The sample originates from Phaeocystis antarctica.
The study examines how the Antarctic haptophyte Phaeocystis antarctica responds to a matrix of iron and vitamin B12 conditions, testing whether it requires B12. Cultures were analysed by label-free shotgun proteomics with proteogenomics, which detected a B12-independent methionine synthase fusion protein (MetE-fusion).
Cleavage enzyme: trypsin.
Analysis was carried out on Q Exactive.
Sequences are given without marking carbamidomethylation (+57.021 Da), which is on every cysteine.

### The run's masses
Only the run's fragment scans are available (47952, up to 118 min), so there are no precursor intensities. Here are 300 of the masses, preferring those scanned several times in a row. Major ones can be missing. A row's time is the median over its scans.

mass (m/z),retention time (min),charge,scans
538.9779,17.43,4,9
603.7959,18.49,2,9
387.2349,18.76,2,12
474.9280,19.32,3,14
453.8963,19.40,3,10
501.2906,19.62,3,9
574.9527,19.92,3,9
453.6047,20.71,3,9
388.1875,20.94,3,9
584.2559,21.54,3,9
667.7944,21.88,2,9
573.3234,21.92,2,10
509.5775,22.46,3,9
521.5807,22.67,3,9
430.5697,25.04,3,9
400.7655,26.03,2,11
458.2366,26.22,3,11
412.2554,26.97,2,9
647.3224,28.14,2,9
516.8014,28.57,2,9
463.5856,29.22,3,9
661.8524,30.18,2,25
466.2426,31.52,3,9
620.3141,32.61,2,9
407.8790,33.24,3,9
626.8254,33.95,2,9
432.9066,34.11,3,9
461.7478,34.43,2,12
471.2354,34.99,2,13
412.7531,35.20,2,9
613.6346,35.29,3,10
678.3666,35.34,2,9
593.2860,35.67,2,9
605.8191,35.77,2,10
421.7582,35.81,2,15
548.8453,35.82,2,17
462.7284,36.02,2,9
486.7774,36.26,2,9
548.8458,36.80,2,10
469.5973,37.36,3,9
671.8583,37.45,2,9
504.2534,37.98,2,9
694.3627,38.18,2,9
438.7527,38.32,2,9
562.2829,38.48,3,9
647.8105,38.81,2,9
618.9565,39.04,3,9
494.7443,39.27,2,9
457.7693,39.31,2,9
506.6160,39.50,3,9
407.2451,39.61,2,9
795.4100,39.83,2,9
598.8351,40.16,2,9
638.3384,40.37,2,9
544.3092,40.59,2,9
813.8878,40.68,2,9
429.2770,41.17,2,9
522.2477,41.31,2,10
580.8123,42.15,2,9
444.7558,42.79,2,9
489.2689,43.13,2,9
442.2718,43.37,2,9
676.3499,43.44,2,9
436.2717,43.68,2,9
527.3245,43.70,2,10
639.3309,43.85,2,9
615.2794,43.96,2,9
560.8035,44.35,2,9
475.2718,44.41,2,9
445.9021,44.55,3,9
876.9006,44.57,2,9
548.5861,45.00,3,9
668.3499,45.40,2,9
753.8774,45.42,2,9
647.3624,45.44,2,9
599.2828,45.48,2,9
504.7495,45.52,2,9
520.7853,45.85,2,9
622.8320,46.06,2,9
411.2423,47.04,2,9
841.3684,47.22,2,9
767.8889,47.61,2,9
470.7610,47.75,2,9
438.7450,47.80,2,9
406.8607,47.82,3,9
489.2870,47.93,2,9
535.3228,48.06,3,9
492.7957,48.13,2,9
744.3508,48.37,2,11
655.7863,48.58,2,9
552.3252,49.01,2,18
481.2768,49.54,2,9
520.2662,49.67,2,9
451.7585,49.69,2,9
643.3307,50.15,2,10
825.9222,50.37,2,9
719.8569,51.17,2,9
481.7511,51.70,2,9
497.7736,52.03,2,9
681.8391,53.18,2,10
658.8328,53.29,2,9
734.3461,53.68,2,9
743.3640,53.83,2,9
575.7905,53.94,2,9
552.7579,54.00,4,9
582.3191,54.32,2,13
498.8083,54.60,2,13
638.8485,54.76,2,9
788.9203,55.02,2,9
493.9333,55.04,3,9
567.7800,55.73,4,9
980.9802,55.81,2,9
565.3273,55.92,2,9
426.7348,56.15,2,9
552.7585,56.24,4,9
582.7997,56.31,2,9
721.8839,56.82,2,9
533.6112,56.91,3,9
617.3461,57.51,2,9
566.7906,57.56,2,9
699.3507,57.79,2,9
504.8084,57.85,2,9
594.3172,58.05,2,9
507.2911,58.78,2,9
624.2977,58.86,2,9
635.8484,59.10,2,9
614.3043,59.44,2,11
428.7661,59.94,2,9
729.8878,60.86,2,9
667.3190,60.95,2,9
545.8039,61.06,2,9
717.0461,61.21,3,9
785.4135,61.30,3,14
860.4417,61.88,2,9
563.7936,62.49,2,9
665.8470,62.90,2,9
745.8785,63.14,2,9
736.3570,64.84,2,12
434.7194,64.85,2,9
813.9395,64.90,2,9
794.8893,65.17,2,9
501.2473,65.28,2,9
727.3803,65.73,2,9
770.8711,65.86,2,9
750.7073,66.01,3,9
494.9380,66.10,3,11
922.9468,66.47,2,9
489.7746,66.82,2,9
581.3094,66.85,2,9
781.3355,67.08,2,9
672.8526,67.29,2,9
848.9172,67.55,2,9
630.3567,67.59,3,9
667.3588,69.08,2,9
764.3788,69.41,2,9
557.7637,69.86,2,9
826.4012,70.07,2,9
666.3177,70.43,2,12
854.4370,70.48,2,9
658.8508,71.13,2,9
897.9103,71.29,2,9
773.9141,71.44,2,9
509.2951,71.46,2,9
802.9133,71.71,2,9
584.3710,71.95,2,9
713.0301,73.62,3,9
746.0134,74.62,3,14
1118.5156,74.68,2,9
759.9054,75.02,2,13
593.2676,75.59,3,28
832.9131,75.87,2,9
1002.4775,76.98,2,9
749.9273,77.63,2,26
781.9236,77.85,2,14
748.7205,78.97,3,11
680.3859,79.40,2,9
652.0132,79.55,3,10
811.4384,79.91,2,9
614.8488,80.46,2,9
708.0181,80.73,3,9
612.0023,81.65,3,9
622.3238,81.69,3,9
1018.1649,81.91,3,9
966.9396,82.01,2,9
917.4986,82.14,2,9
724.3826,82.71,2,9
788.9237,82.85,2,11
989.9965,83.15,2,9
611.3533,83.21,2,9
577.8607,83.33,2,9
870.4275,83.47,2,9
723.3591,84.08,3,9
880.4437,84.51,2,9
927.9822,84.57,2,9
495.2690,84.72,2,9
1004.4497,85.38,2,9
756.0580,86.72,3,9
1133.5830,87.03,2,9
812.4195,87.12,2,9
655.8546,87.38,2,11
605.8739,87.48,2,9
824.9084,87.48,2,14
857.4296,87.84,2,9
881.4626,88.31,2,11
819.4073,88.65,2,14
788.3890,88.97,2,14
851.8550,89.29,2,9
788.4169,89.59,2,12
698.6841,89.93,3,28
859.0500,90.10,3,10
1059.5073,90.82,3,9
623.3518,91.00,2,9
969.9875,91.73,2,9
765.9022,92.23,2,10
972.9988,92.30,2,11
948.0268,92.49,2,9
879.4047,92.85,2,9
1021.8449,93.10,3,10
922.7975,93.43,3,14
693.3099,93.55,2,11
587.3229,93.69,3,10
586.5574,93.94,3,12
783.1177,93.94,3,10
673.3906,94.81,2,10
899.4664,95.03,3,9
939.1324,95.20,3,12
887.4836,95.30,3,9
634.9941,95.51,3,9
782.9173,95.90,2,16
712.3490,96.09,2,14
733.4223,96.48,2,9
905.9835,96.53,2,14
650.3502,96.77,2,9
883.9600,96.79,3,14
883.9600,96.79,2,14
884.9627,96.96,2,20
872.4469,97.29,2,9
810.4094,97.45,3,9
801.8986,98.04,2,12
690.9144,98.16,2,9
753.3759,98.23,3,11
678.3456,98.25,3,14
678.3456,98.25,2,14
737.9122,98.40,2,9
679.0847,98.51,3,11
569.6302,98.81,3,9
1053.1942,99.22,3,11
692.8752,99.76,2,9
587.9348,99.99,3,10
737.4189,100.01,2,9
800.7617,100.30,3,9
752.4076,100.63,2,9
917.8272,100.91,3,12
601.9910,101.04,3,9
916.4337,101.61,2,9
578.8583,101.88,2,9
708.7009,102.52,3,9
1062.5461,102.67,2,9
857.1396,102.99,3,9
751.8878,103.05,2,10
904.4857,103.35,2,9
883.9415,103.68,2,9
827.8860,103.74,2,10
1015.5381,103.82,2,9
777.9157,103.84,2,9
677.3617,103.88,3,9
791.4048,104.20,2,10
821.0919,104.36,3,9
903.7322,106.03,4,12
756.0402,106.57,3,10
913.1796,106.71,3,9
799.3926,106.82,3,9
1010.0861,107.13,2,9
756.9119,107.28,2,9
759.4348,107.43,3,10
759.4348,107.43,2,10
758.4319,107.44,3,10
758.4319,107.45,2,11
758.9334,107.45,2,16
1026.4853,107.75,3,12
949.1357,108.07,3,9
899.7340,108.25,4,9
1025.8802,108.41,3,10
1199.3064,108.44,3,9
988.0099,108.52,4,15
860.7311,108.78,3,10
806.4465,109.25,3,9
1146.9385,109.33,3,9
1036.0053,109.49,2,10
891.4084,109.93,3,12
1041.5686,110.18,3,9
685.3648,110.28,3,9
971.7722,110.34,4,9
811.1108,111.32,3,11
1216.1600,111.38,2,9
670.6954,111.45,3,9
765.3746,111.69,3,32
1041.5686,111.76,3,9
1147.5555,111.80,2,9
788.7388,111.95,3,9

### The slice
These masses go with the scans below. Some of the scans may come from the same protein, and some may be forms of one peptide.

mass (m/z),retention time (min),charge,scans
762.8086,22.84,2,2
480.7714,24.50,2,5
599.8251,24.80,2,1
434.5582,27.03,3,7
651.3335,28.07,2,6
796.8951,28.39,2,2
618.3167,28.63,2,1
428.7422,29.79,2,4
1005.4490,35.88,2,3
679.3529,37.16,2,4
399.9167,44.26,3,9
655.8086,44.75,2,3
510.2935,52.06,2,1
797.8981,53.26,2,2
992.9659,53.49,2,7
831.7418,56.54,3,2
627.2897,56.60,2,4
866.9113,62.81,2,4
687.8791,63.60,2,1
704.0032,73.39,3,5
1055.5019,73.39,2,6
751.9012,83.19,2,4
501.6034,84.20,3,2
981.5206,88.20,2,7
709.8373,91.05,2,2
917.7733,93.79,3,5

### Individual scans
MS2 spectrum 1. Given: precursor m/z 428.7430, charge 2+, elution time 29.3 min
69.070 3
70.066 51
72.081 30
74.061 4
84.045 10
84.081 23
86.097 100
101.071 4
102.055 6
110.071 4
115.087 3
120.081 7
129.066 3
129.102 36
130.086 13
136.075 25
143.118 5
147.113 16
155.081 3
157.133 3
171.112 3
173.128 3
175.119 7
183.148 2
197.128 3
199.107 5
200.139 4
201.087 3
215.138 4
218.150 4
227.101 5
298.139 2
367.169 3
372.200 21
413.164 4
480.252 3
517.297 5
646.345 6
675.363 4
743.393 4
Match: LPEADLAK, probable
Labelled peaks: y(1) at 147.113 | y(2) at 218.150 | y(5) at 517.297 | y(6) at 646.345 | y(7) at 743.393 | y(7) 2+ at 372.200 | y(1)-H2O at 129.102 | y(1)-NH3 at 130.086 | y(2)-H2O at 200.139 | a(2) at 183.148 | int. PE-CO at 199.107 | int. EA at 201.087 | int. PE at 227.101 | int. PEA at 298.139 | int. PEAD at 413.164 | imm P at 70.066 | imm E-H2O at 84.045 | imm K-NH3 at 84.081 | imm L/I at 86.097 | imm E at 102.055

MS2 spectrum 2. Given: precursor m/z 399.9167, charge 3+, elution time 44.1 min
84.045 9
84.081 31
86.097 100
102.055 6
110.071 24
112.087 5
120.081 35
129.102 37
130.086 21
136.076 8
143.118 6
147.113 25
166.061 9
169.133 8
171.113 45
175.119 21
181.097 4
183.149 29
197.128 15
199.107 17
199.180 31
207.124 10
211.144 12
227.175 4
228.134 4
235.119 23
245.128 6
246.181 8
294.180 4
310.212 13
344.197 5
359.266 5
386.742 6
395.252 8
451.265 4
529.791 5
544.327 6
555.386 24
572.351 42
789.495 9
Match: PTPLPHPVIVK, confident
Labelled peaks: y(1) at 147.113 | y(2) at 246.181 | y(3) at 359.266 | y(5) at 555.386 | y(7) at 789.495 | y(7) 2+ at 395.252 | b(2) at 199.107 | y(1)-H2O at 129.102 | y(1)-NH3 at 130.086 | y(7)-NH3 2+ at 386.742 | b(2)-H2O at 181.097 | a(2) at 171.113 | int. PV-CO at 169.133 | int. PL-CO at 183.149 | int. PV at 197.128 | int. PH-CO at 207.124 | int. PL at 211.144 | int. PH at 235.119 | int. PVI at 310.212 | int. PHPVI at 544.327 | imm K-NH3 at 84.081 | imm L/I at 86.097 | imm H at 110.071

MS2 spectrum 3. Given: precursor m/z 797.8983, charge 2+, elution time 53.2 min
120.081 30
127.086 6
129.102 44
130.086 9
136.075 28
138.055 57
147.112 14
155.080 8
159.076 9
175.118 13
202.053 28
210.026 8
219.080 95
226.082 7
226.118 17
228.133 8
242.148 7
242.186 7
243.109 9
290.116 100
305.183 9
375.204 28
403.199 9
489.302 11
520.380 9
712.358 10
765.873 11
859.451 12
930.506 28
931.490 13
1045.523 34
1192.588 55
Match: AM(+15.99)AIFDAANGQLASAK, confident
Labelled peaks: y(1) at 147.112 | y(3) at 305.183 | y(5) at 489.302 | y(9) at 859.451 | y(10) at 930.506 | y(11) at 1045.523 | y(12) at 1192.588 | b(2) at 219.080 | b(3) at 290.116 | b(4) at 403.199 | y(1)-H2O at 129.102 | y(1)-NH3 at 130.086 | b(2)-CH4SO at 155.080 | b(3)-CH4SO at 226.118 | a(4) at 375.204 | int. AS at 159.076 | int. QL at 242.148 | int. ANG at 243.109 | imm F at 120.081

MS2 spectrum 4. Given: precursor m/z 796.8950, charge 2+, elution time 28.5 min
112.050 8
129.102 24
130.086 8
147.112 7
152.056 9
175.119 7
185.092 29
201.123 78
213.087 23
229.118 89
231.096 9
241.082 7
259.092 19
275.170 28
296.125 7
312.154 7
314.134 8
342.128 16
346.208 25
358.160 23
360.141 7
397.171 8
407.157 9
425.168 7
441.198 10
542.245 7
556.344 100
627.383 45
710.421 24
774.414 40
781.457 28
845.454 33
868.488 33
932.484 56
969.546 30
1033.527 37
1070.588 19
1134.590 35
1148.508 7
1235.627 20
Match: VEETTTSAM(+15.99)APLAGAK, confident
Labelled peaks: y(1) at 147.112 | y(3) at 275.170 | y(4) at 346.208 | y(6) at 556.344 | y(7) at 627.383 | y(8) at 774.414 | y(9) at 845.454 | y(10) at 932.484 | y(11) at 1033.527 | y(13) at 1235.627 | b(2) at 229.118 | b(3) at 358.160 | y(1)-H2O at 129.102 | y(1)-NH3 at 130.086 | y(8)-CH4SO at 710.421 | y(9)-CH4SO at 781.457 | y(10)-CH4SO at 868.488 | y(12)-CH4SO at 1070.588 | b(4)-H2O at 441.198 | b(5)-H2O at 542.245 | a(2) at 201.123 | int. ET-H2O at 213.087 | int. ET at 231.096 | int. EE-H2O at 241.082 | int. EE at 259.092 | int. EET-H2O at 342.128 | int. EET at 360.141 | int. TSAM(+15.99) at 407.157

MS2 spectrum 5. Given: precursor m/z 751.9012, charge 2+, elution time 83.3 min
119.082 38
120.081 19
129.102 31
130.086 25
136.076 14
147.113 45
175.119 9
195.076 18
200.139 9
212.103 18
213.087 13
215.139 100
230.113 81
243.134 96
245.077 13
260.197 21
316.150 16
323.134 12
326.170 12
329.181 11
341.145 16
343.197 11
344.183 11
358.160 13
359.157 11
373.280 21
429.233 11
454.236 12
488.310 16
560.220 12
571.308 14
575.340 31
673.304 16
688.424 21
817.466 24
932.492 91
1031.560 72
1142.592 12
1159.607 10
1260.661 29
Match: LETQVDELSDLIK, confident
Labelled peaks: y(1) at 147.113 | y(2) at 260.197 | y(3) at 373.280 | y(4) at 488.310 | y(5) at 575.340 | y(6) at 688.424 | y(7) at 817.466 | y(8) at 932.492 | y(9) at 1031.560 | y(11) at 1260.661 | b(2) at 243.134 | b(3) at 344.183 | b(5) at 571.308 | y(1)-H2O at 129.102 | y(1)-NH3 at 130.086 | y(10)-NH3 at 1142.592 | b(3)-H2O at 326.170 | a(2) at 215.139 | int. TQ-H2O at 212.103 | int. TQ at 230.113 | int. DE at 245.077 | int. LSD at 316.150 | int. TQV at 329.181 | int. ETQ-H2O at 341.145 | int. DEL at 358.160 | int. ETQ at 359.157 | int. LSDL at 429.233

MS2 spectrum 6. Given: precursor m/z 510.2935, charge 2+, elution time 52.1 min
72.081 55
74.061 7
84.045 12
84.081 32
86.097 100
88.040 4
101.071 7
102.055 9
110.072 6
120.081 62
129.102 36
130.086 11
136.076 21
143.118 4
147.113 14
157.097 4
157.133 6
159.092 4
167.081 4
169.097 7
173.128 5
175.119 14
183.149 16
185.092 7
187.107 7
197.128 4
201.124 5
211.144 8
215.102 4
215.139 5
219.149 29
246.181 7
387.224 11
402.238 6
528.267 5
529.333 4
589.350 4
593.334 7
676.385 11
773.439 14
Match: FVPSLTEVK, confident
Labelled peaks: y(1) at 147.113 | y(2) at 246.181 | y(5) at 589.350 | y(6) at 676.385 | y(7) at 773.439 | y(7) 2+ at 387.224 | y(1)-H2O at 129.102 | y(1)-NH3 at 130.086 | a(2) at 219.149 | int. PS-CO at 157.097 | int. PS-H2O at 167.081 | int. SL-CO at 173.128 | int. PS at 185.092 | int. VP at 197.128 | int. SL at 201.124 | int. LT at 215.139 | int. PSLTE at 528.267 | imm V at 72.081 | imm T at 74.061 | imm E-H2O at 84.045 | imm K-NH3 at 84.081 | imm L/I at 86.097 | imm E at 102.055 | imm F at 120.081

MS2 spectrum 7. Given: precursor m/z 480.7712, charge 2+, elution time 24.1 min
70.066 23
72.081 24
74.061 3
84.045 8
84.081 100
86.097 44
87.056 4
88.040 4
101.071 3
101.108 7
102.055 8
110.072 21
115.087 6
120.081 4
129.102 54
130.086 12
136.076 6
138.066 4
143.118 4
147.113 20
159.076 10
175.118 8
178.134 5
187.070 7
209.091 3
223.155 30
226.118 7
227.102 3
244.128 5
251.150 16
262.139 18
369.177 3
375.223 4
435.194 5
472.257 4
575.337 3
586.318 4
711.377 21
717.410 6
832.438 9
Match: KDAASLIDK, confident
Labelled peaks: y(1) at 147.113 | y(2) at 262.139 | y(3) at 375.223 | y(5) at 575.337 | y(7) at 717.410 | y(8) at 832.438 | b(2) at 244.128 | b(6) at 586.318 | y(1)-H2O at 129.102 | y(1)-NH3 at 130.086 | b(2)-H2O at 226.118 | b(2)-NH3 at 227.102 | b(4)-NH3 at 369.177 | a(1) at 101.108 | parent-NH3 2+ at 472.257 | imm K-NH3 at 84.081 | imm L/I at 86.097 | imm D at 88.040

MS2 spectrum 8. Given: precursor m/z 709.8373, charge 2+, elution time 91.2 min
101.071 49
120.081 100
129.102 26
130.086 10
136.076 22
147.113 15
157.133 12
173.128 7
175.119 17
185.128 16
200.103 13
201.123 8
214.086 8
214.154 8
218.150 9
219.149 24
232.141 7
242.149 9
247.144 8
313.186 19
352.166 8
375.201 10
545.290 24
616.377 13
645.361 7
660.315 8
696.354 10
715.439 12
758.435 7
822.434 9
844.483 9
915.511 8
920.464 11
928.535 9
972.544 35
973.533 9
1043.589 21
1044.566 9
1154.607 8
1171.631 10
Match: FGFM(+15.99)FLDPTEAK, confident
Labelled peaks: y(1) at 147.113 | y(2) at 218.150 | y(5) at 545.290 | y(6) at 660.315 | y(8) at 920.464 | b(3) at 352.166 | y(1)-H2O at 129.102 | y(1)-NH3 at 130.086 | y(2)-NH3 at 201.123 | imm F at 120.081

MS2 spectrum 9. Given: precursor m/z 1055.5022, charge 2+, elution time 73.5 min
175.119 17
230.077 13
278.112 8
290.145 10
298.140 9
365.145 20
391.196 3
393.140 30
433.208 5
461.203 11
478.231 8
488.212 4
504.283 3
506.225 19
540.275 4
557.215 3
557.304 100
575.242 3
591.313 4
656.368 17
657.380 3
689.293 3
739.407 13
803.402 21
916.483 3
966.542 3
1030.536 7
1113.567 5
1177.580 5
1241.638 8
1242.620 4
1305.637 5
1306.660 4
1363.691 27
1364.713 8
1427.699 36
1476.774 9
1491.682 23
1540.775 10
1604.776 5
Match: DGGYLLGEQM(+15.99)NIM(+15.99)VPAVDR, confident
Labelled peaks: y(1) at 175.119 | y(2) at 290.145 | y(5) at 557.304 | y(6) at 656.368 | y(7) at 803.402 | y(8) at 916.483 | y(9) at 1030.536 | y(10) at 1177.580 | y(11) at 1305.637 | y(13) at 1491.682 | y(14) at 1604.776 | b(3) at 230.077 | b(4) at 393.140 | b(5) at 506.225 | y(5)-NH3 at 540.275 | y(7)-CH4SO at 739.407 | y(9)-CH4SO at 966.542 | y(10)-CH4SO at 1113.567 | y(11)-CH4SO at 1241.638 | y(13)-CH4SO at 1427.699 | y(14)-CH4SO at 1540.775 | b(5)-H2O at 488.212 | a(4) at 365.145 | a(5) at 478.231 | int. GGY at 278.112 | int. GGYL at 391.196

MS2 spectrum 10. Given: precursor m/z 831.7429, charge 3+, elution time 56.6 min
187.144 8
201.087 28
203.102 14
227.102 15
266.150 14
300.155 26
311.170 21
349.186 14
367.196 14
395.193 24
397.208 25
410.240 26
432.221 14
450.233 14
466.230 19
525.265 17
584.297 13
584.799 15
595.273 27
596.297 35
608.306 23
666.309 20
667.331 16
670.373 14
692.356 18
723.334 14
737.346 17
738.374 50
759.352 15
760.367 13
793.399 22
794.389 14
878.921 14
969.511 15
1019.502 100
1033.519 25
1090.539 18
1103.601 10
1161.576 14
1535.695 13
Match: AAPAVEQAPPAEAEAAPETPPATTIA plus a sodium ion in place of a proton (+21.982 Da), site not determined, possible
Labelled peaks: y(7) at 670.373 | y(10) at 1019.502 | y(11) at 1090.539 | y(12) at 1161.576 | b(4) at 311.170 | b(5) at 410.240 | b(7) at 667.331 | b(8) at 738.374 | int. APP at 266.150 | int. AVE at 300.155 | int. TPPA at 367.196 | int. PPAE at 395.193 | int. PAVE at 397.208 | int. PPAEA at 466.230 | int. PAVEQ at 525.265 | int. PPAEAE at 595.273

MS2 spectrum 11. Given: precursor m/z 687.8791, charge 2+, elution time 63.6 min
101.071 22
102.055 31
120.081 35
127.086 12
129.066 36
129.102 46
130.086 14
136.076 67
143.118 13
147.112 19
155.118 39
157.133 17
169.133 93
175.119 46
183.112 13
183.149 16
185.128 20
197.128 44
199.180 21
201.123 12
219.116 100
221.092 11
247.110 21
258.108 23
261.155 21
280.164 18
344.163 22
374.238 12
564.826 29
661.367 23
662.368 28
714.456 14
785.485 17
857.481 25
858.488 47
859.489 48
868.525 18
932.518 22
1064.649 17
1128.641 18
Match: M(+15.99)VPVM(+15.99)AGGLLLGGK, confident
Labelled peaks: y(1) at 147.112 | y(3) at 261.155 | y(4) at 374.238 | y(8) at 714.456 | y(9) at 785.485 | y(10) at 932.518 | y(12) at 1128.641 | y(12) 2+ at 564.826 | b(2) at 247.110 | b(3) at 344.163 | y(1)-H2O at 129.102 | y(1)-NH3 at 130.086 | y(10)-CH4SO at 868.525 | y(12)-CH4SO at 1064.649 | b(2)-CH4SO at 183.112 | b(3)-CH4SO at 280.164 | a(2) at 219.116

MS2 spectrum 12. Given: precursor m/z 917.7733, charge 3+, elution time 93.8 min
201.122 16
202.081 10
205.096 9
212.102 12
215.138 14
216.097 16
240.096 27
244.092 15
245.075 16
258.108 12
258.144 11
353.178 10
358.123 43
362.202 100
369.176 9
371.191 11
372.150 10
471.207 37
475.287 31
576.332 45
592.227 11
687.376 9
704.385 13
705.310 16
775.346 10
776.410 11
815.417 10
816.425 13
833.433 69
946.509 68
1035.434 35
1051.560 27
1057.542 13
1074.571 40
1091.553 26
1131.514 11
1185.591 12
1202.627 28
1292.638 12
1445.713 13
Match: FGSQGDISNELSANEQQLEQTLSQK, confident
Labelled peaks: y(3) at 362.202 | y(4) at 475.287 | y(5) at 576.332 | y(6) at 704.385 | y(7) at 833.433 | y(8) at 946.509 | y(9) at 1074.571 | y(10) at 1202.627 | y(12) at 1445.713 | b(2) at 205.096 | b(6) at 592.227 | b(7) at 705.310 | b(10) at 1035.434 | y(2)-NH3 at 258.144 | y(6)-NH3 at 687.376 | y(7)-H2O at 815.417 | y(9)-NH3 at 1057.542 | y(10)-NH3 at 1185.591 | int. IS at 201.122 | int. SN at 202.081 | int. TL at 215.138 | int. SQ at 216.097 | int. EQ-H2O at 240.096 | int. NE at 244.092 | int. EQ at 258.108 | int. QLE-H2O at 353.178 | int. QLE at 371.191 | int. NEQ at 372.150

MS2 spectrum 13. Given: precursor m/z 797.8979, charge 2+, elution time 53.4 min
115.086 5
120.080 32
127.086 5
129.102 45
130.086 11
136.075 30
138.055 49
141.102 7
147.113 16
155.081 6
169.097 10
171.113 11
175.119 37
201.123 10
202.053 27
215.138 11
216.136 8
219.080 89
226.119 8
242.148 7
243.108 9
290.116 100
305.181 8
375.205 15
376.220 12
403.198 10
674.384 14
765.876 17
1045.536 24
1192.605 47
Same precursor as scan 3 and at about the same time. Shared peaks include that scan's b(2), b(3), b(4), y(1), y(3), y(11) and y(12).
Match: AM(+15.99)AIFDAANGQLASAK, confident
Labelled peaks: y(1) at 147.113 | y(3) at 305.181 | y(4) at 376.220 | y(7) at 674.384 | y(11) at 1045.536 | y(12) at 1192.605 | b(2) at 219.080 | b(3) at 290.116 | b(4) at 403.198 | y(1)-H2O at 129.102 | y(1)-NH3 at 130.086 | y(2)-NH3 at 201.123 | b(2)-CH4SO at 155.081 | b(3)-CH4SO at 226.119 | a(4) at 375.205 | int. QL at 242.148 | int. ANG at 243.108 | imm F at 120.080

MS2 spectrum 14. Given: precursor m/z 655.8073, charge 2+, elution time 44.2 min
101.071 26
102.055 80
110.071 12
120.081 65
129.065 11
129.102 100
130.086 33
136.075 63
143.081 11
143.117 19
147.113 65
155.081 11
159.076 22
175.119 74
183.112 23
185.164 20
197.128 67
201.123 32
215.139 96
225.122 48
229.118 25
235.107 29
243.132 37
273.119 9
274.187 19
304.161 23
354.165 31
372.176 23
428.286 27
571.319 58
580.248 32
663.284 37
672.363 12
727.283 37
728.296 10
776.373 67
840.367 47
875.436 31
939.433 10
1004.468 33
Match: ELEVLM(+15.99)M(+31.99)QNR, probable
Labelled peaks: y(1) at 175.119 | y(4) at 580.248 | y(5) at 727.283 | y(6) at 840.367 | y(7) at 939.433 | b(2) at 243.132 | b(3) at 372.176 | y(5)-CH4SO at 663.284 | y(6)-CH4SO at 776.373 | y(7)-CH4SO at 875.436 | b(2)-H2O at 225.122 | b(3)-H2O at 354.165 | a(1) at 102.055 | a(2) at 215.139 | imm Q at 101.071

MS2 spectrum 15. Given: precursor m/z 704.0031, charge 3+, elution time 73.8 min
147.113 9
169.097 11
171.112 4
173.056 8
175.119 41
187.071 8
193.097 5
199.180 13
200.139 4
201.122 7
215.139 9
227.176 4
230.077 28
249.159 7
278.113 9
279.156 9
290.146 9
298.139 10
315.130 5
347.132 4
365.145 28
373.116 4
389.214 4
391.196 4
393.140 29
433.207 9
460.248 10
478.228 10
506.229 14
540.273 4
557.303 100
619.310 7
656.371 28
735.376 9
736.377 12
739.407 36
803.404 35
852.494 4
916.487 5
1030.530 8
The same neutral mass as scan 9, at another charge and at about the same time. The peaks in common include that scan's b(5), y(1), y(2), y(5), y(6), y(7), y(8) and y(9).
Match: DGGYLLGEQM(+15.99)NIM(+15.99)VPAVDR, confident
Labelled peaks: y(1) at 175.119 | y(2) at 290.146 | y(3) at 389.214 | y(4) at 460.248 | y(5) at 557.303 | y(5) 2+ at 279.156 | y(6) at 656.371 | y(7) at 803.404 | y(8) at 916.487 | y(9) at 1030.530 | b(2) at 173.056 | b(3) at 230.077 | b(4) at 393.140 | b(5) at 506.229 | b(6) at 619.310 | y(5)-NH3 at 540.273 | y(7)-CH4SO at 739.407 | y(8)-CH4SO at 852.494 | a(4) at 365.145 | a(5) at 478.228 | int. PA at 169.097 | int. LG at 171.112 | int. GE at 187.071 | int. LL-CO at 199.180 | int. LL at 227.176 | int. GGY at 278.113 | int. GEQ at 315.130 | int. GGYL at 391.196

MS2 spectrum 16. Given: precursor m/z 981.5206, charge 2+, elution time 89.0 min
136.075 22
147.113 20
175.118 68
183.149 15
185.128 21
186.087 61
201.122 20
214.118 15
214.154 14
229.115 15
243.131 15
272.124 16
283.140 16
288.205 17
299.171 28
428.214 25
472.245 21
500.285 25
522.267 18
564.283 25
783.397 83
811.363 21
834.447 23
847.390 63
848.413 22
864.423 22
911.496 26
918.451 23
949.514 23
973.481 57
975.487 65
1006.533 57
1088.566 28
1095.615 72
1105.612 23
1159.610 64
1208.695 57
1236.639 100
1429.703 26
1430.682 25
Match: no reliable match

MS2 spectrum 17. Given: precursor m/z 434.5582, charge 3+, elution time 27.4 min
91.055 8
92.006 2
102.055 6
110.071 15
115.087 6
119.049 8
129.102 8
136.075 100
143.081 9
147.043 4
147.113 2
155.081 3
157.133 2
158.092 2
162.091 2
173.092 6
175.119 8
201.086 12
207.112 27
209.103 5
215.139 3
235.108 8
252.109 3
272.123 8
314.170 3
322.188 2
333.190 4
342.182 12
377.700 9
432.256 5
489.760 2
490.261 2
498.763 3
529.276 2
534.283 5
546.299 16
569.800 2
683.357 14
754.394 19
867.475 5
Match: YAAEIAHNVSAR, confident
Labelled peaks: y(1) at 175.119 | y(3) at 333.190 | y(4) at 432.256 | y(5) at 546.299 | y(6) at 683.357 | y(6) 2+ at 342.182 | y(7) at 754.394 | y(7) 2+ at 377.700 | y(8) at 867.475 | y(9) 2+ at 498.763 | y(10) 2+ at 534.283 | y(11) 2+ at 569.800 | b(2) at 235.108 | y(1)-NH3 at 158.092 | y(5)-NH3 at 529.276 | y(9)-H2O 2+ at 489.760 | a(2) at 207.112 | int. AA-CO at 115.087 | int. AA at 143.081 | int. AE-CO at 173.092 | int. AE at 201.086 | int. AH at 209.103 | int. HN at 252.109 | int. AAE at 272.123 | int. AEI at 314.170 | int. IAH at 322.188 | imm E at 102.055 | imm H at 110.071 | imm Y at 136.075 | y(9)-H2O 2+ isotope at 490.261

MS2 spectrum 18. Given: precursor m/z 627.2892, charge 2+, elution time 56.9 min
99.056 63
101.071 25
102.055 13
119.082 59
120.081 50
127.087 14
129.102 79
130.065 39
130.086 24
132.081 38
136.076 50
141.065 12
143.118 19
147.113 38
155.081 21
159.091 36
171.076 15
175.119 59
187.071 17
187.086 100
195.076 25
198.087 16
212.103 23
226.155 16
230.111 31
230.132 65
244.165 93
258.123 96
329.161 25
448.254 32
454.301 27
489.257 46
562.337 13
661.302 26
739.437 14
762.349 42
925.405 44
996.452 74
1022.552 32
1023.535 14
Match: AWAYTGDWQR, confident
Labelled peaks: y(1) at 175.119 | y(3) at 489.257 | y(5) at 661.302 | y(6) at 762.349 | y(7) at 925.405 | y(8) at 996.452 | b(2) at 258.123 | b(3) at 329.161 | a(2) at 230.132 | imm Q at 101.071 | imm Y at 136.076 | imm W at 159.091

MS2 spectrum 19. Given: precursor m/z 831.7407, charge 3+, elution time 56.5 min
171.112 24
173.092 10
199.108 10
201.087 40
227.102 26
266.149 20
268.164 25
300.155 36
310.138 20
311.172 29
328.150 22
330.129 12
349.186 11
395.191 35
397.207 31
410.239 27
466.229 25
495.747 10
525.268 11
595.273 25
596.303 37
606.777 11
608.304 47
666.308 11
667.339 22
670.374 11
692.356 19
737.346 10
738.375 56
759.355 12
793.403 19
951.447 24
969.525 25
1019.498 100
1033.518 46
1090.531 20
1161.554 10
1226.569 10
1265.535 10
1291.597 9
Match: AAPAVEQAPPAEAEAAPETPPATTIA + a sodium ion in place of a proton (+21.982 Da) (site open), possible
Labelled peaks: y(7) at 670.374 | y(10) at 1019.498 | y(11) at 1090.531 | b(4) at 311.172 | b(5) at 410.239 | b(7) at 667.339 | b(8) at 738.375 | int. APP at 266.149 | int. PAV at 268.164 | int. AVE at 300.155 | int. EAE at 330.129 | int. PPAE at 395.191 | int. PAVE at 397.207 | int. PPAEA at 466.229 | int. PAVEQ at 525.268 | int. PPAEAE at 595.273 | int. PAVEQA at 596.303

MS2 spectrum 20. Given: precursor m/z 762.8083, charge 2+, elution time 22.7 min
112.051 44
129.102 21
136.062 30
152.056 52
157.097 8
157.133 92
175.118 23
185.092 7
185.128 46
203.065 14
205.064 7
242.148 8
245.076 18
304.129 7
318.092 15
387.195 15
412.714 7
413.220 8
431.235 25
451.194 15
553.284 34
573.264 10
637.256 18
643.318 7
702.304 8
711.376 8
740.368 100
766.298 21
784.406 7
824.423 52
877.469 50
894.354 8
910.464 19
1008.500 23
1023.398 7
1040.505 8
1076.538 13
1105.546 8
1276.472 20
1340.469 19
Match: ALSDDEQEADM(+15.99)ER, confident
Labelled peaks: y(1) at 175.118 | y(3) at 451.194 | y(5) at 637.256 | y(6) at 766.298 | y(7) at 894.354 | y(8) at 1023.398 | y(11) at 1340.469 | b(2) at 185.128 | y(3)-CH4SO at 387.195 | y(6)-CH4SO at 702.304 | a(2) at 157.133 | int. SDD at 318.092

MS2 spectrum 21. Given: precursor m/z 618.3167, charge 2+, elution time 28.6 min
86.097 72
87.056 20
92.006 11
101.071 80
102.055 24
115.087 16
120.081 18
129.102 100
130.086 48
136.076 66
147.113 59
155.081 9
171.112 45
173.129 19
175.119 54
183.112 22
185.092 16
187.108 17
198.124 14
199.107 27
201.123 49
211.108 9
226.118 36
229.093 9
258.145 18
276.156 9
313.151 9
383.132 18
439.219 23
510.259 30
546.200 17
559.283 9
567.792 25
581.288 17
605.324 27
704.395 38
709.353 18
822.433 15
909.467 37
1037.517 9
Match: TPQSIQAAYEK, confident
Labelled peaks: y(1) at 147.113 | y(2) at 276.156 | y(3) at 439.219 | y(4) at 510.259 | y(5) at 581.288 | y(6) at 709.353 | y(7) at 822.433 | y(8) at 909.467 | y(9) at 1037.517 | y(10) 2+ at 567.792 | b(2) at 199.107 | y(1)-H2O at 129.102 | y(1)-NH3 at 130.086 | y(2)-H2O at 258.145 | y(10)-NH3 2+ at 559.283 | a(2) at 171.112 | int. SI-CO at 173.129 | int. SI-H2O at 183.112 | int. PQ-CO at 198.124 | int. SI at 201.123 | int. PQ at 226.118 | int. PQS at 313.151 | imm L/I at 86.097 | imm Q at 101.071 | imm E at 102.055 | imm Y at 136.076

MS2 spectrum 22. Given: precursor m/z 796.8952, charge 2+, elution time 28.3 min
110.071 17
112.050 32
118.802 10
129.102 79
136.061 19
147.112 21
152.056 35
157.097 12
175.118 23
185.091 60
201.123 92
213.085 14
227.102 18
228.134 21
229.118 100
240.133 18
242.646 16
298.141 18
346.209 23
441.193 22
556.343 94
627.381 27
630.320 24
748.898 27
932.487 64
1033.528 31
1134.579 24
Same precursor as scan 4 and at about the same time. Shared peaks include that scan's b(2), y(1), y(4), y(6), y(7), y(10) and y(11).
Match: VEETTTSAM(+15.99)APLAGAK, confident
Labelled peaks: y(1) at 147.112 | y(4) at 346.209 | y(6) at 556.343 | y(7) at 627.381 | y(10) at 932.487 | y(11) at 1033.528 | y(12) at 1134.579 | b(2) at 229.118 | y(1)-H2O at 129.102 | b(4)-H2O at 441.193 | a(2) at 201.123

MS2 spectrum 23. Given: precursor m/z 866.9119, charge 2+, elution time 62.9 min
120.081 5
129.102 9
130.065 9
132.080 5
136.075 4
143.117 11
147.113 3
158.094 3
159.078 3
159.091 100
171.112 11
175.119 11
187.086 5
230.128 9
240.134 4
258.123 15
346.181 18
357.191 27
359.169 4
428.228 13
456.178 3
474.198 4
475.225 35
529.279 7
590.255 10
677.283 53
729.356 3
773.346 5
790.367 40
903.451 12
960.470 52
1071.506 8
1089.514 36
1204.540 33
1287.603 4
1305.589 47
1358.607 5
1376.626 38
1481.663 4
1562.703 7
Match: AVWATDEGLISDEGNR, confident
Labelled peaks: y(1) at 175.119 | y(3) at 346.181 | y(4) at 475.225 | y(5) at 590.255 | y(6) at 677.283 | y(7) at 790.367 | y(8) at 903.451 | y(9) at 960.470 | y(10) at 1089.514 | y(11) at 1204.540 | y(12) at 1305.589 | y(13) at 1376.626 | y(14) at 1562.703 | b(2) at 171.112 | b(3) at 357.191 | b(4) at 428.228 | b(5) at 529.279 | b(7) at 773.346 | y(1)-NH3 at 158.094 | y(10)-H2O at 1071.506 | y(13)-H2O at 1358.607 | a(2) at 143.117 | int. WA-CO at 230.128 | int. WA at 258.123 | int. WAT at 359.169 | int. WATD at 474.198 | imm W at 159.091

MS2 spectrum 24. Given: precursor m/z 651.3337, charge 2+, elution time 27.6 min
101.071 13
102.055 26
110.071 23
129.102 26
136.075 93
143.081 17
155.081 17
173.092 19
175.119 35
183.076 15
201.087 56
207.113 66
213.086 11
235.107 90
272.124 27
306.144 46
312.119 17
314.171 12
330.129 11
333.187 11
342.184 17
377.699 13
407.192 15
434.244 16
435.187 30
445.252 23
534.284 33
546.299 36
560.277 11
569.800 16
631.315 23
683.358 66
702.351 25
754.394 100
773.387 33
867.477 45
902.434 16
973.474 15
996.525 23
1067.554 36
Same neutral mass as scan 17, at another charge and at about the same time. Shared peaks include scan 17's y(5), y(6), y(6) 2+, y(7), y(7) 2+, y(8), y(10) 2+ and y(11) 2+.
Match: YAAEIAHNVSAR, confident
Labelled peaks: y(1) at 175.119 | y(3) at 333.187 | y(5) at 546.299 | y(6) at 683.358 | y(6) 2+ at 342.184 | y(7) at 754.394 | y(7) 2+ at 377.699 | y(8) at 867.477 | y(8) 2+ at 434.244 | y(9) at 996.525 | y(10) at 1067.554 | y(10) 2+ at 534.284 | y(11) 2+ at 569.800 | b(2) at 235.107 | b(3) at 306.144 | b(4) at 435.187 | a(2) at 207.113 | a(4) at 407.192 | int. AA at 143.081 | int. AE-CO at 173.092 | int. AE-H2O at 183.076 | int. AE at 201.087 | int. AAE at 272.124 | int. AEI at 314.171 | imm E at 102.055 | imm H at 110.071 | imm Y at 136.075

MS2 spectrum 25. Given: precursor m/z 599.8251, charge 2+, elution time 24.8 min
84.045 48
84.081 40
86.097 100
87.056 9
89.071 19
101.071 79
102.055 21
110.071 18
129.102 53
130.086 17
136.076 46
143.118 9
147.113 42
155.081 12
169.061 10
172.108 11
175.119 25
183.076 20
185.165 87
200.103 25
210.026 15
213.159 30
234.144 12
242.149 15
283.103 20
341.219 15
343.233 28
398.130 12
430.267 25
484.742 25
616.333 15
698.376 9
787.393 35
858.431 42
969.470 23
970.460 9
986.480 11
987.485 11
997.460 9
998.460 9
Match: VLQAGNGESPVK, confident
Labelled peaks: y(1) at 147.113 | y(3) at 343.233 | y(4) at 430.267 | y(6) at 616.333 | y(8) at 787.393 | y(9) at 858.431 | b(2) at 213.159 | b(3) at 341.219 | y(1)-H2O at 129.102 | y(1)-NH3 at 130.086 | y(10)-NH3 at 969.470 | y(10)-H2O 2+ at 484.742 | a(2) at 185.165 | int. QA-CO at 172.108 | int. QA at 200.103 | int. LQ at 242.149 | imm E-H2O at 84.045 | imm K-NH3 at 84.081 | imm L/I at 86.097 | imm N at 87.056 | imm Q at 101.071 | imm E at 102.055

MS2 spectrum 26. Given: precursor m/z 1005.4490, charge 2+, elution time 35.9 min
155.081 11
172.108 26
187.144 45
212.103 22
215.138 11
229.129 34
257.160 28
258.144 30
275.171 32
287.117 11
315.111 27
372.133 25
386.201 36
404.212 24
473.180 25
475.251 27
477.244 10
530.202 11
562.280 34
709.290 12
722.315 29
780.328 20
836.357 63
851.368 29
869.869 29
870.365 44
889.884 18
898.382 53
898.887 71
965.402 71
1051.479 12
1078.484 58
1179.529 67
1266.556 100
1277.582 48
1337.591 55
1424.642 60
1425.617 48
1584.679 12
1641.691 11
Match: TLGPGCSASTLENCSAEQK, confident
Labelled peaks: y(2) at 275.171 | y(3) at 404.212 | y(4) at 475.251 | y(5) at 562.280 | y(6) at 722.315 | y(7) at 836.357 | y(8) at 965.402 | y(9) at 1078.484 | y(10) at 1179.529 | y(11) at 1266.556 | y(12) at 1337.591 | y(13) at 1424.642 | y(14) at 1584.679 | y(15) at 1641.691 | y(16) 2+ at 869.869 | y(17) 2+ at 898.382 | b(2) at 215.138 | y(2)-H2O at 257.160 | y(2)-NH3 at 258.144 | y(3)-H2O at 386.201 | y(17)-NH3 2+ at 889.884 | a(2) at 187.144 | int. GP at 155.081 | int. GPG at 212.103 | int. PGC at 315.111 | int. GPGC at 372.133 | int. PGCSA at 473.180 | y(16) 2+ isotope at 870.365 | y(17) 2+ isotope at 898.887

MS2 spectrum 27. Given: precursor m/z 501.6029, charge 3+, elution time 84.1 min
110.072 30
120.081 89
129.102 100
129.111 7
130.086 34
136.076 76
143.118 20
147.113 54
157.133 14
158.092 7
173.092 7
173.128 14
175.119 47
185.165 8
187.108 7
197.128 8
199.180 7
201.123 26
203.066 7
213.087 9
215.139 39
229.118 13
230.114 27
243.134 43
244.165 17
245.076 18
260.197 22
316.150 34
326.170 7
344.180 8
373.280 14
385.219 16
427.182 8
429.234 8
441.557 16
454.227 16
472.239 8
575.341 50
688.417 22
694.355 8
Same neutral mass as scan 5, in a different charge state. Shared peaks include scan 5's b(2), b(3), y(1), y(2), y(3), y(5) and y(6).
Match: LETQVDELSDLIK, confident
Labelled peaks: y(1) at 147.113 | y(2) at 260.197 | y(3) at 373.280 | y(5) at 575.341 | y(6) at 688.417 | b(2) at 243.134 | b(3) at 344.180 | b(4) at 472.239 | y(1)-H2O at 129.102 | y(1)-NH3 at 130.086 | b(3)-H2O at 326.170 | b(4)-H2O at 454.227 | a(2) at 215.139 | int. LSD at 316.150 | int. LSDL at 429.234

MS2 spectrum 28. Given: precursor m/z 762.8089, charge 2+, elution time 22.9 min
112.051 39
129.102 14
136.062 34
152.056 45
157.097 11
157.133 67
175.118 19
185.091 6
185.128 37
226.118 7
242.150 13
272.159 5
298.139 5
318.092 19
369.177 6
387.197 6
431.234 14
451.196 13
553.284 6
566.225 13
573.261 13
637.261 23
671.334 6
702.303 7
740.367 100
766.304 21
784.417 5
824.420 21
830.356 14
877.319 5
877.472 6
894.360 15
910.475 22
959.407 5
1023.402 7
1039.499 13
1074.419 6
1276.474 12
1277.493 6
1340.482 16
Same precursor as scan 20 and at about the same time. The peaks in common include scan 20's b(2), y(1), y(3), y(5), y(6), y(7), y(8) and y(11).
Match: ALSDDEQEADM(+15.99)ER, confident
Labelled peaks: y(1) at 175.118 | y(3) at 451.196 | y(4) at 566.225 | y(5) at 637.261 | y(6) at 766.304 | y(7) at 894.360 | y(8) at 1023.402 | y(11) at 1340.482 | b(2) at 185.128 | b(3) at 272.159 | b(9) at 959.407 | b(10) at 1074.419 | y(3)-CH4SO at 387.197 | y(5)-CH4SO at 573.261 | y(6)-CH4SO at 702.303 | b(4)-H2O at 369.177 | a(2) at 157.133 | int. SDD at 318.092

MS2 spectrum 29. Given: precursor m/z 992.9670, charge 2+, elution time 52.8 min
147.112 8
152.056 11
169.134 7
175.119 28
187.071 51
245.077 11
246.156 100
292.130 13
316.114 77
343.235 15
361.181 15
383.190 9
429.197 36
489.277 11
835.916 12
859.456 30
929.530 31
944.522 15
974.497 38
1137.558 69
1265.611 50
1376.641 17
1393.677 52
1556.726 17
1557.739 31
Match: ADELYQQYDEQLKDAR, confident
Labelled peaks: y(1) at 175.119 | y(2) at 246.156 | y(3) at 361.181 | y(4) at 489.277 | y(7) at 859.456 | y(8) at 974.497 | y(9) at 1137.558 | y(10) at 1265.611 | y(11) at 1393.677 | y(12) at 1556.726 | b(2) at 187.071 | b(3) at 316.114 | b(4) at 429.197 | y(11)-NH3 at 1376.641 | int. DE at 245.077 | int. YQ at 292.130 | y(12) isotope at 1557.739

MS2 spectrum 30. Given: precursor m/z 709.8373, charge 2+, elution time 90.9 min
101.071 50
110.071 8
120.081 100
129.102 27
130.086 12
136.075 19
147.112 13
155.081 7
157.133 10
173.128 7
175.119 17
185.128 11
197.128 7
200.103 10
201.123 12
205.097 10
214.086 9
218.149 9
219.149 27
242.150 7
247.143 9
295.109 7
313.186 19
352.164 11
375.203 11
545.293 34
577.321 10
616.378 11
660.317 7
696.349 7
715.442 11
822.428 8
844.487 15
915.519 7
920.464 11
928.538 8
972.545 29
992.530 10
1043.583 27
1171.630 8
The same precursor as scan 8 and at about the same time. The peaks in common include scan 8's b(3), y(1), y(2), y(5), y(6) and y(8).
Match: FGFM(+15.99)FLDPTEAK, confident
Labelled peaks: y(1) at 147.112 | y(2) at 218.149 | y(5) at 545.293 | y(6) at 660.317 | y(8) at 920.464 | b(2) at 205.097 | b(3) at 352.164 | y(1)-H2O at 129.102 | y(1)-NH3 at 130.086 | y(2)-NH3 at 201.123 | imm F at 120.081

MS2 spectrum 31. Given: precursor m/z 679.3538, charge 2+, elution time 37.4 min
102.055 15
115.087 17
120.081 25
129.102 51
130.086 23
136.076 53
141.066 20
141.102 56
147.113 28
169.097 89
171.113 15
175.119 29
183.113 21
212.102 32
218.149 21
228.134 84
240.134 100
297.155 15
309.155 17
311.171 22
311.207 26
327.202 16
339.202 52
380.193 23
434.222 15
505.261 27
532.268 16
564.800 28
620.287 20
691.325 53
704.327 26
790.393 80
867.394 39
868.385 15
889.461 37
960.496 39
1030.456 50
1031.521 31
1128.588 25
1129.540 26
Match: ASAPAAVVADASEAK, confident
Labelled peaks: y(1) at 147.113 | y(2) at 218.149 | y(4) at 434.222 | y(5) at 505.261 | y(6) at 620.287 | y(7) at 691.325 | y(8) at 790.393 | y(9) at 889.461 | y(10) at 960.496 | y(12) at 1128.588 | y(12) 2+ at 564.800 | y(1)-H2O at 129.102 | y(1)-NH3 at 130.086 | b(2)-H2O at 141.066 | b(3)-H2O at 212.102 | b(4)-H2O at 309.155 | b(5)-H2O at 380.193 | int. APA at 240.134 | int. APAA at 311.171 | int. PAAV at 339.202 | imm E at 102.055
Probable co-eluting peptide: INVYYNEATGGR/2 at m/z 678.83, with y(1) at 175.119 | b(2) at 228.134 | b(3) at 327.202 | y(7) at 704.327 | y(8) at 867.394 | y(9) at 1030.456

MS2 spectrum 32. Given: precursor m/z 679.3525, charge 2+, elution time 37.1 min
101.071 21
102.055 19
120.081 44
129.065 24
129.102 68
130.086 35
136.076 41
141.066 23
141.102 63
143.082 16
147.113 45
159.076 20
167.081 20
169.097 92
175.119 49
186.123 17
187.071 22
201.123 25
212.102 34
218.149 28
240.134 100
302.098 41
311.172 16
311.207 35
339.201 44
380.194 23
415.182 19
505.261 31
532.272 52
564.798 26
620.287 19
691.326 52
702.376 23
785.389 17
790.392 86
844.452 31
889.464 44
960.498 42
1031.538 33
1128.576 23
The same precursor as scan 31 and at about the same time. Recurring here: scan 31's y(2), y(5), y(6), y(7), y(8), y(9), y(10) and y(12) 2+.
Match: ASAPAAVVADASEAK, confident
Labelled peaks: y(1) at 147.113 | y(2) at 218.149 | y(5) at 505.261 | y(6) at 620.287 | y(7) at 691.326 | y(8) at 790.392 | y(9) at 889.464 | y(10) at 960.498 | y(11) at 1031.538 | y(12) 2+ at 564.798 | b(2) at 159.076 | y(1)-H2O at 129.102 | y(1)-NH3 at 130.086 | y(2)-NH3 at 201.123 | b(2)-H2O at 141.066 | b(3)-H2O at 212.102 | b(5)-H2O at 380.194 | int. AP-CO at 141.102 | int. AA at 143.082 | int. AP at 169.097 | int. AD at 187.071 | int. APA at 240.134 | int. APAA at 311.172 | int. PAAV at 339.201 | imm E at 102.055

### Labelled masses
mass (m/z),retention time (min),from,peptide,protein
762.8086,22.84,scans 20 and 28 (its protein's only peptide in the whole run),ALSDDEQEADM(+15.99)ER,Uncharacterized protein (A0A7S0E1T1) (rests on one peptide)
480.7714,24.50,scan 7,KDAASLIDK,atpG
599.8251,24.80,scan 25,VLQAGNGESPVK,peptidylprolyl isomerase (A0A7S0EVA3)
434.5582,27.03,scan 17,YAAEIAHNVSAR,Ribosomal protein L32 (A0A7S0EVQ0)
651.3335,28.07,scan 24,YAAEIAHNVSAR,Ribosomal protein L32 (A0A7S0EVQ0)
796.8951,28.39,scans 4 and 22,VEETTTSAM(+15.99)APLAGAK,Uncharacterized protein (A0A7S0E9P0)
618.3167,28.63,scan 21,TPQSIQAAYEK,peptidylprolyl isomerase (A0A7S0EVA3)
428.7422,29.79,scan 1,LPEADLAK,Thioredoxin domain-containing protein (A0A7S0EQ51)
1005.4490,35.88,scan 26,TLGPGCSASTLENCSAEQK,Thioredoxin domain-containing protein (A0A7S0EQ51)
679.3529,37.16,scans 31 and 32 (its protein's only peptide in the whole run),ASAPAAVVADASEAK,Uncharacterized protein (A0A7S0HYR4) (rests on one peptide)
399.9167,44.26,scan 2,PTPLPHPVIVK,Ribosomal protein L32 (A0A7S0EVQ0)
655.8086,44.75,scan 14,ELEVLM(+15.99)M(+31.99)QNR,Ribosomal protein L32 (A0A7S0EVQ0)
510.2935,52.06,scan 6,FVPSLTEVK,ycf80
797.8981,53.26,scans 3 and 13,AM(+15.99)AIFDAANGQLASAK,Uncharacterized protein (A0A7S0E9P0)
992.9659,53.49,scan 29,ADELYQQYDEQLKDAR,atpG
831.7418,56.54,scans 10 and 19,AAPAVEQAPPAEAEAAPETPPATTIA + a sodium ion in place of a proton (+21.982 Da) (site open) (only a guess),"Uncharacterized protein (A0A7S0ER98), if the peptide is right"
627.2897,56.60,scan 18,AWAYTGDWQR,Uncharacterized protein (A0A7S0E3B7)
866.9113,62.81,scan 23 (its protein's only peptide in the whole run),AVWATDEGLISDEGNR,ER membrane protein complex subunit 1 (A0A7S0HXN2) (rests on one peptide)
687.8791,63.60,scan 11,M(+15.99)VPVM(+15.99)AGGLLLGGK,Uncharacterized protein (A0A7S0ER98)
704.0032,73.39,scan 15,DGGYLLGEQM(+15.99)NIM(+15.99)VPAVDR,Uncharacterized protein (A0A7S0E3B7)
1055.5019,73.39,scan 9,DGGYLLGEQM(+15.99)NIM(+15.99)VPAVDR,Uncharacterized protein (A0A7S0E3B7)
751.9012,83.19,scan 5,LETQVDELSDLIK,atpG
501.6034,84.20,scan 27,LETQVDELSDLIK,atpG
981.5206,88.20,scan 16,unassigned,-
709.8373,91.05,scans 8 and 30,FGFM(+15.99)FLDPTEAK,ycf80
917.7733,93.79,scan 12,FGSQGDISNELSANEQQLEQTLSQK,ycf80

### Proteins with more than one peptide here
- Scans 1 and 26: 2 peptides of Thioredoxin domain-containing protein (PANT1444_LOCUS11708, A0A7S0EQ51). These scans cover residues 72-90 and 99-106 of its 170 residues.
- Scans 2, 14, 17 and 24: 3 peptides of Ribosomal protein L32 (PANT1444_LOCUS13770, A0A7S0EVQ0). These scans cover residues 2-12, 82-91 and 93-104 of its 133 residues.
- Scans 3, 4, 13 and 22: 2 peptides of Uncharacterized protein (PANT1444_LOCUS5135, A0A7S0E9P0). These scans cover residues 229-244 and 269-284 of its 760 residues.
- Scans 5, 7, 27 and 29: 3 peptides of ATP synthase CF0 B' subunit (atpG, G9FIC5). These scans cover residues 75-90, 117-125 and 141-153 of its 163 residues.
- Scans 6, 8, 12 and 30: 3 peptides of Ycf80 (ycf80, G9FIB4). These scans cover residues 175-186, 237-245 and 250-274 of its 483 residues.
- Scans 9, 15 and 18: 2 peptides of Uncharacterized protein (PANT1444_LOCUS3279, A0A7S0E3B7). These scans cover residues 161-170 and 191-209 of its 291 residues.
- Scans 21 and 25: 2 peptides of peptidylprolyl isomerase (PANT1444_LOCUS13238, A0A7S0EVA3). These scans cover residues 52-63 and 172-182 of its 354 residues.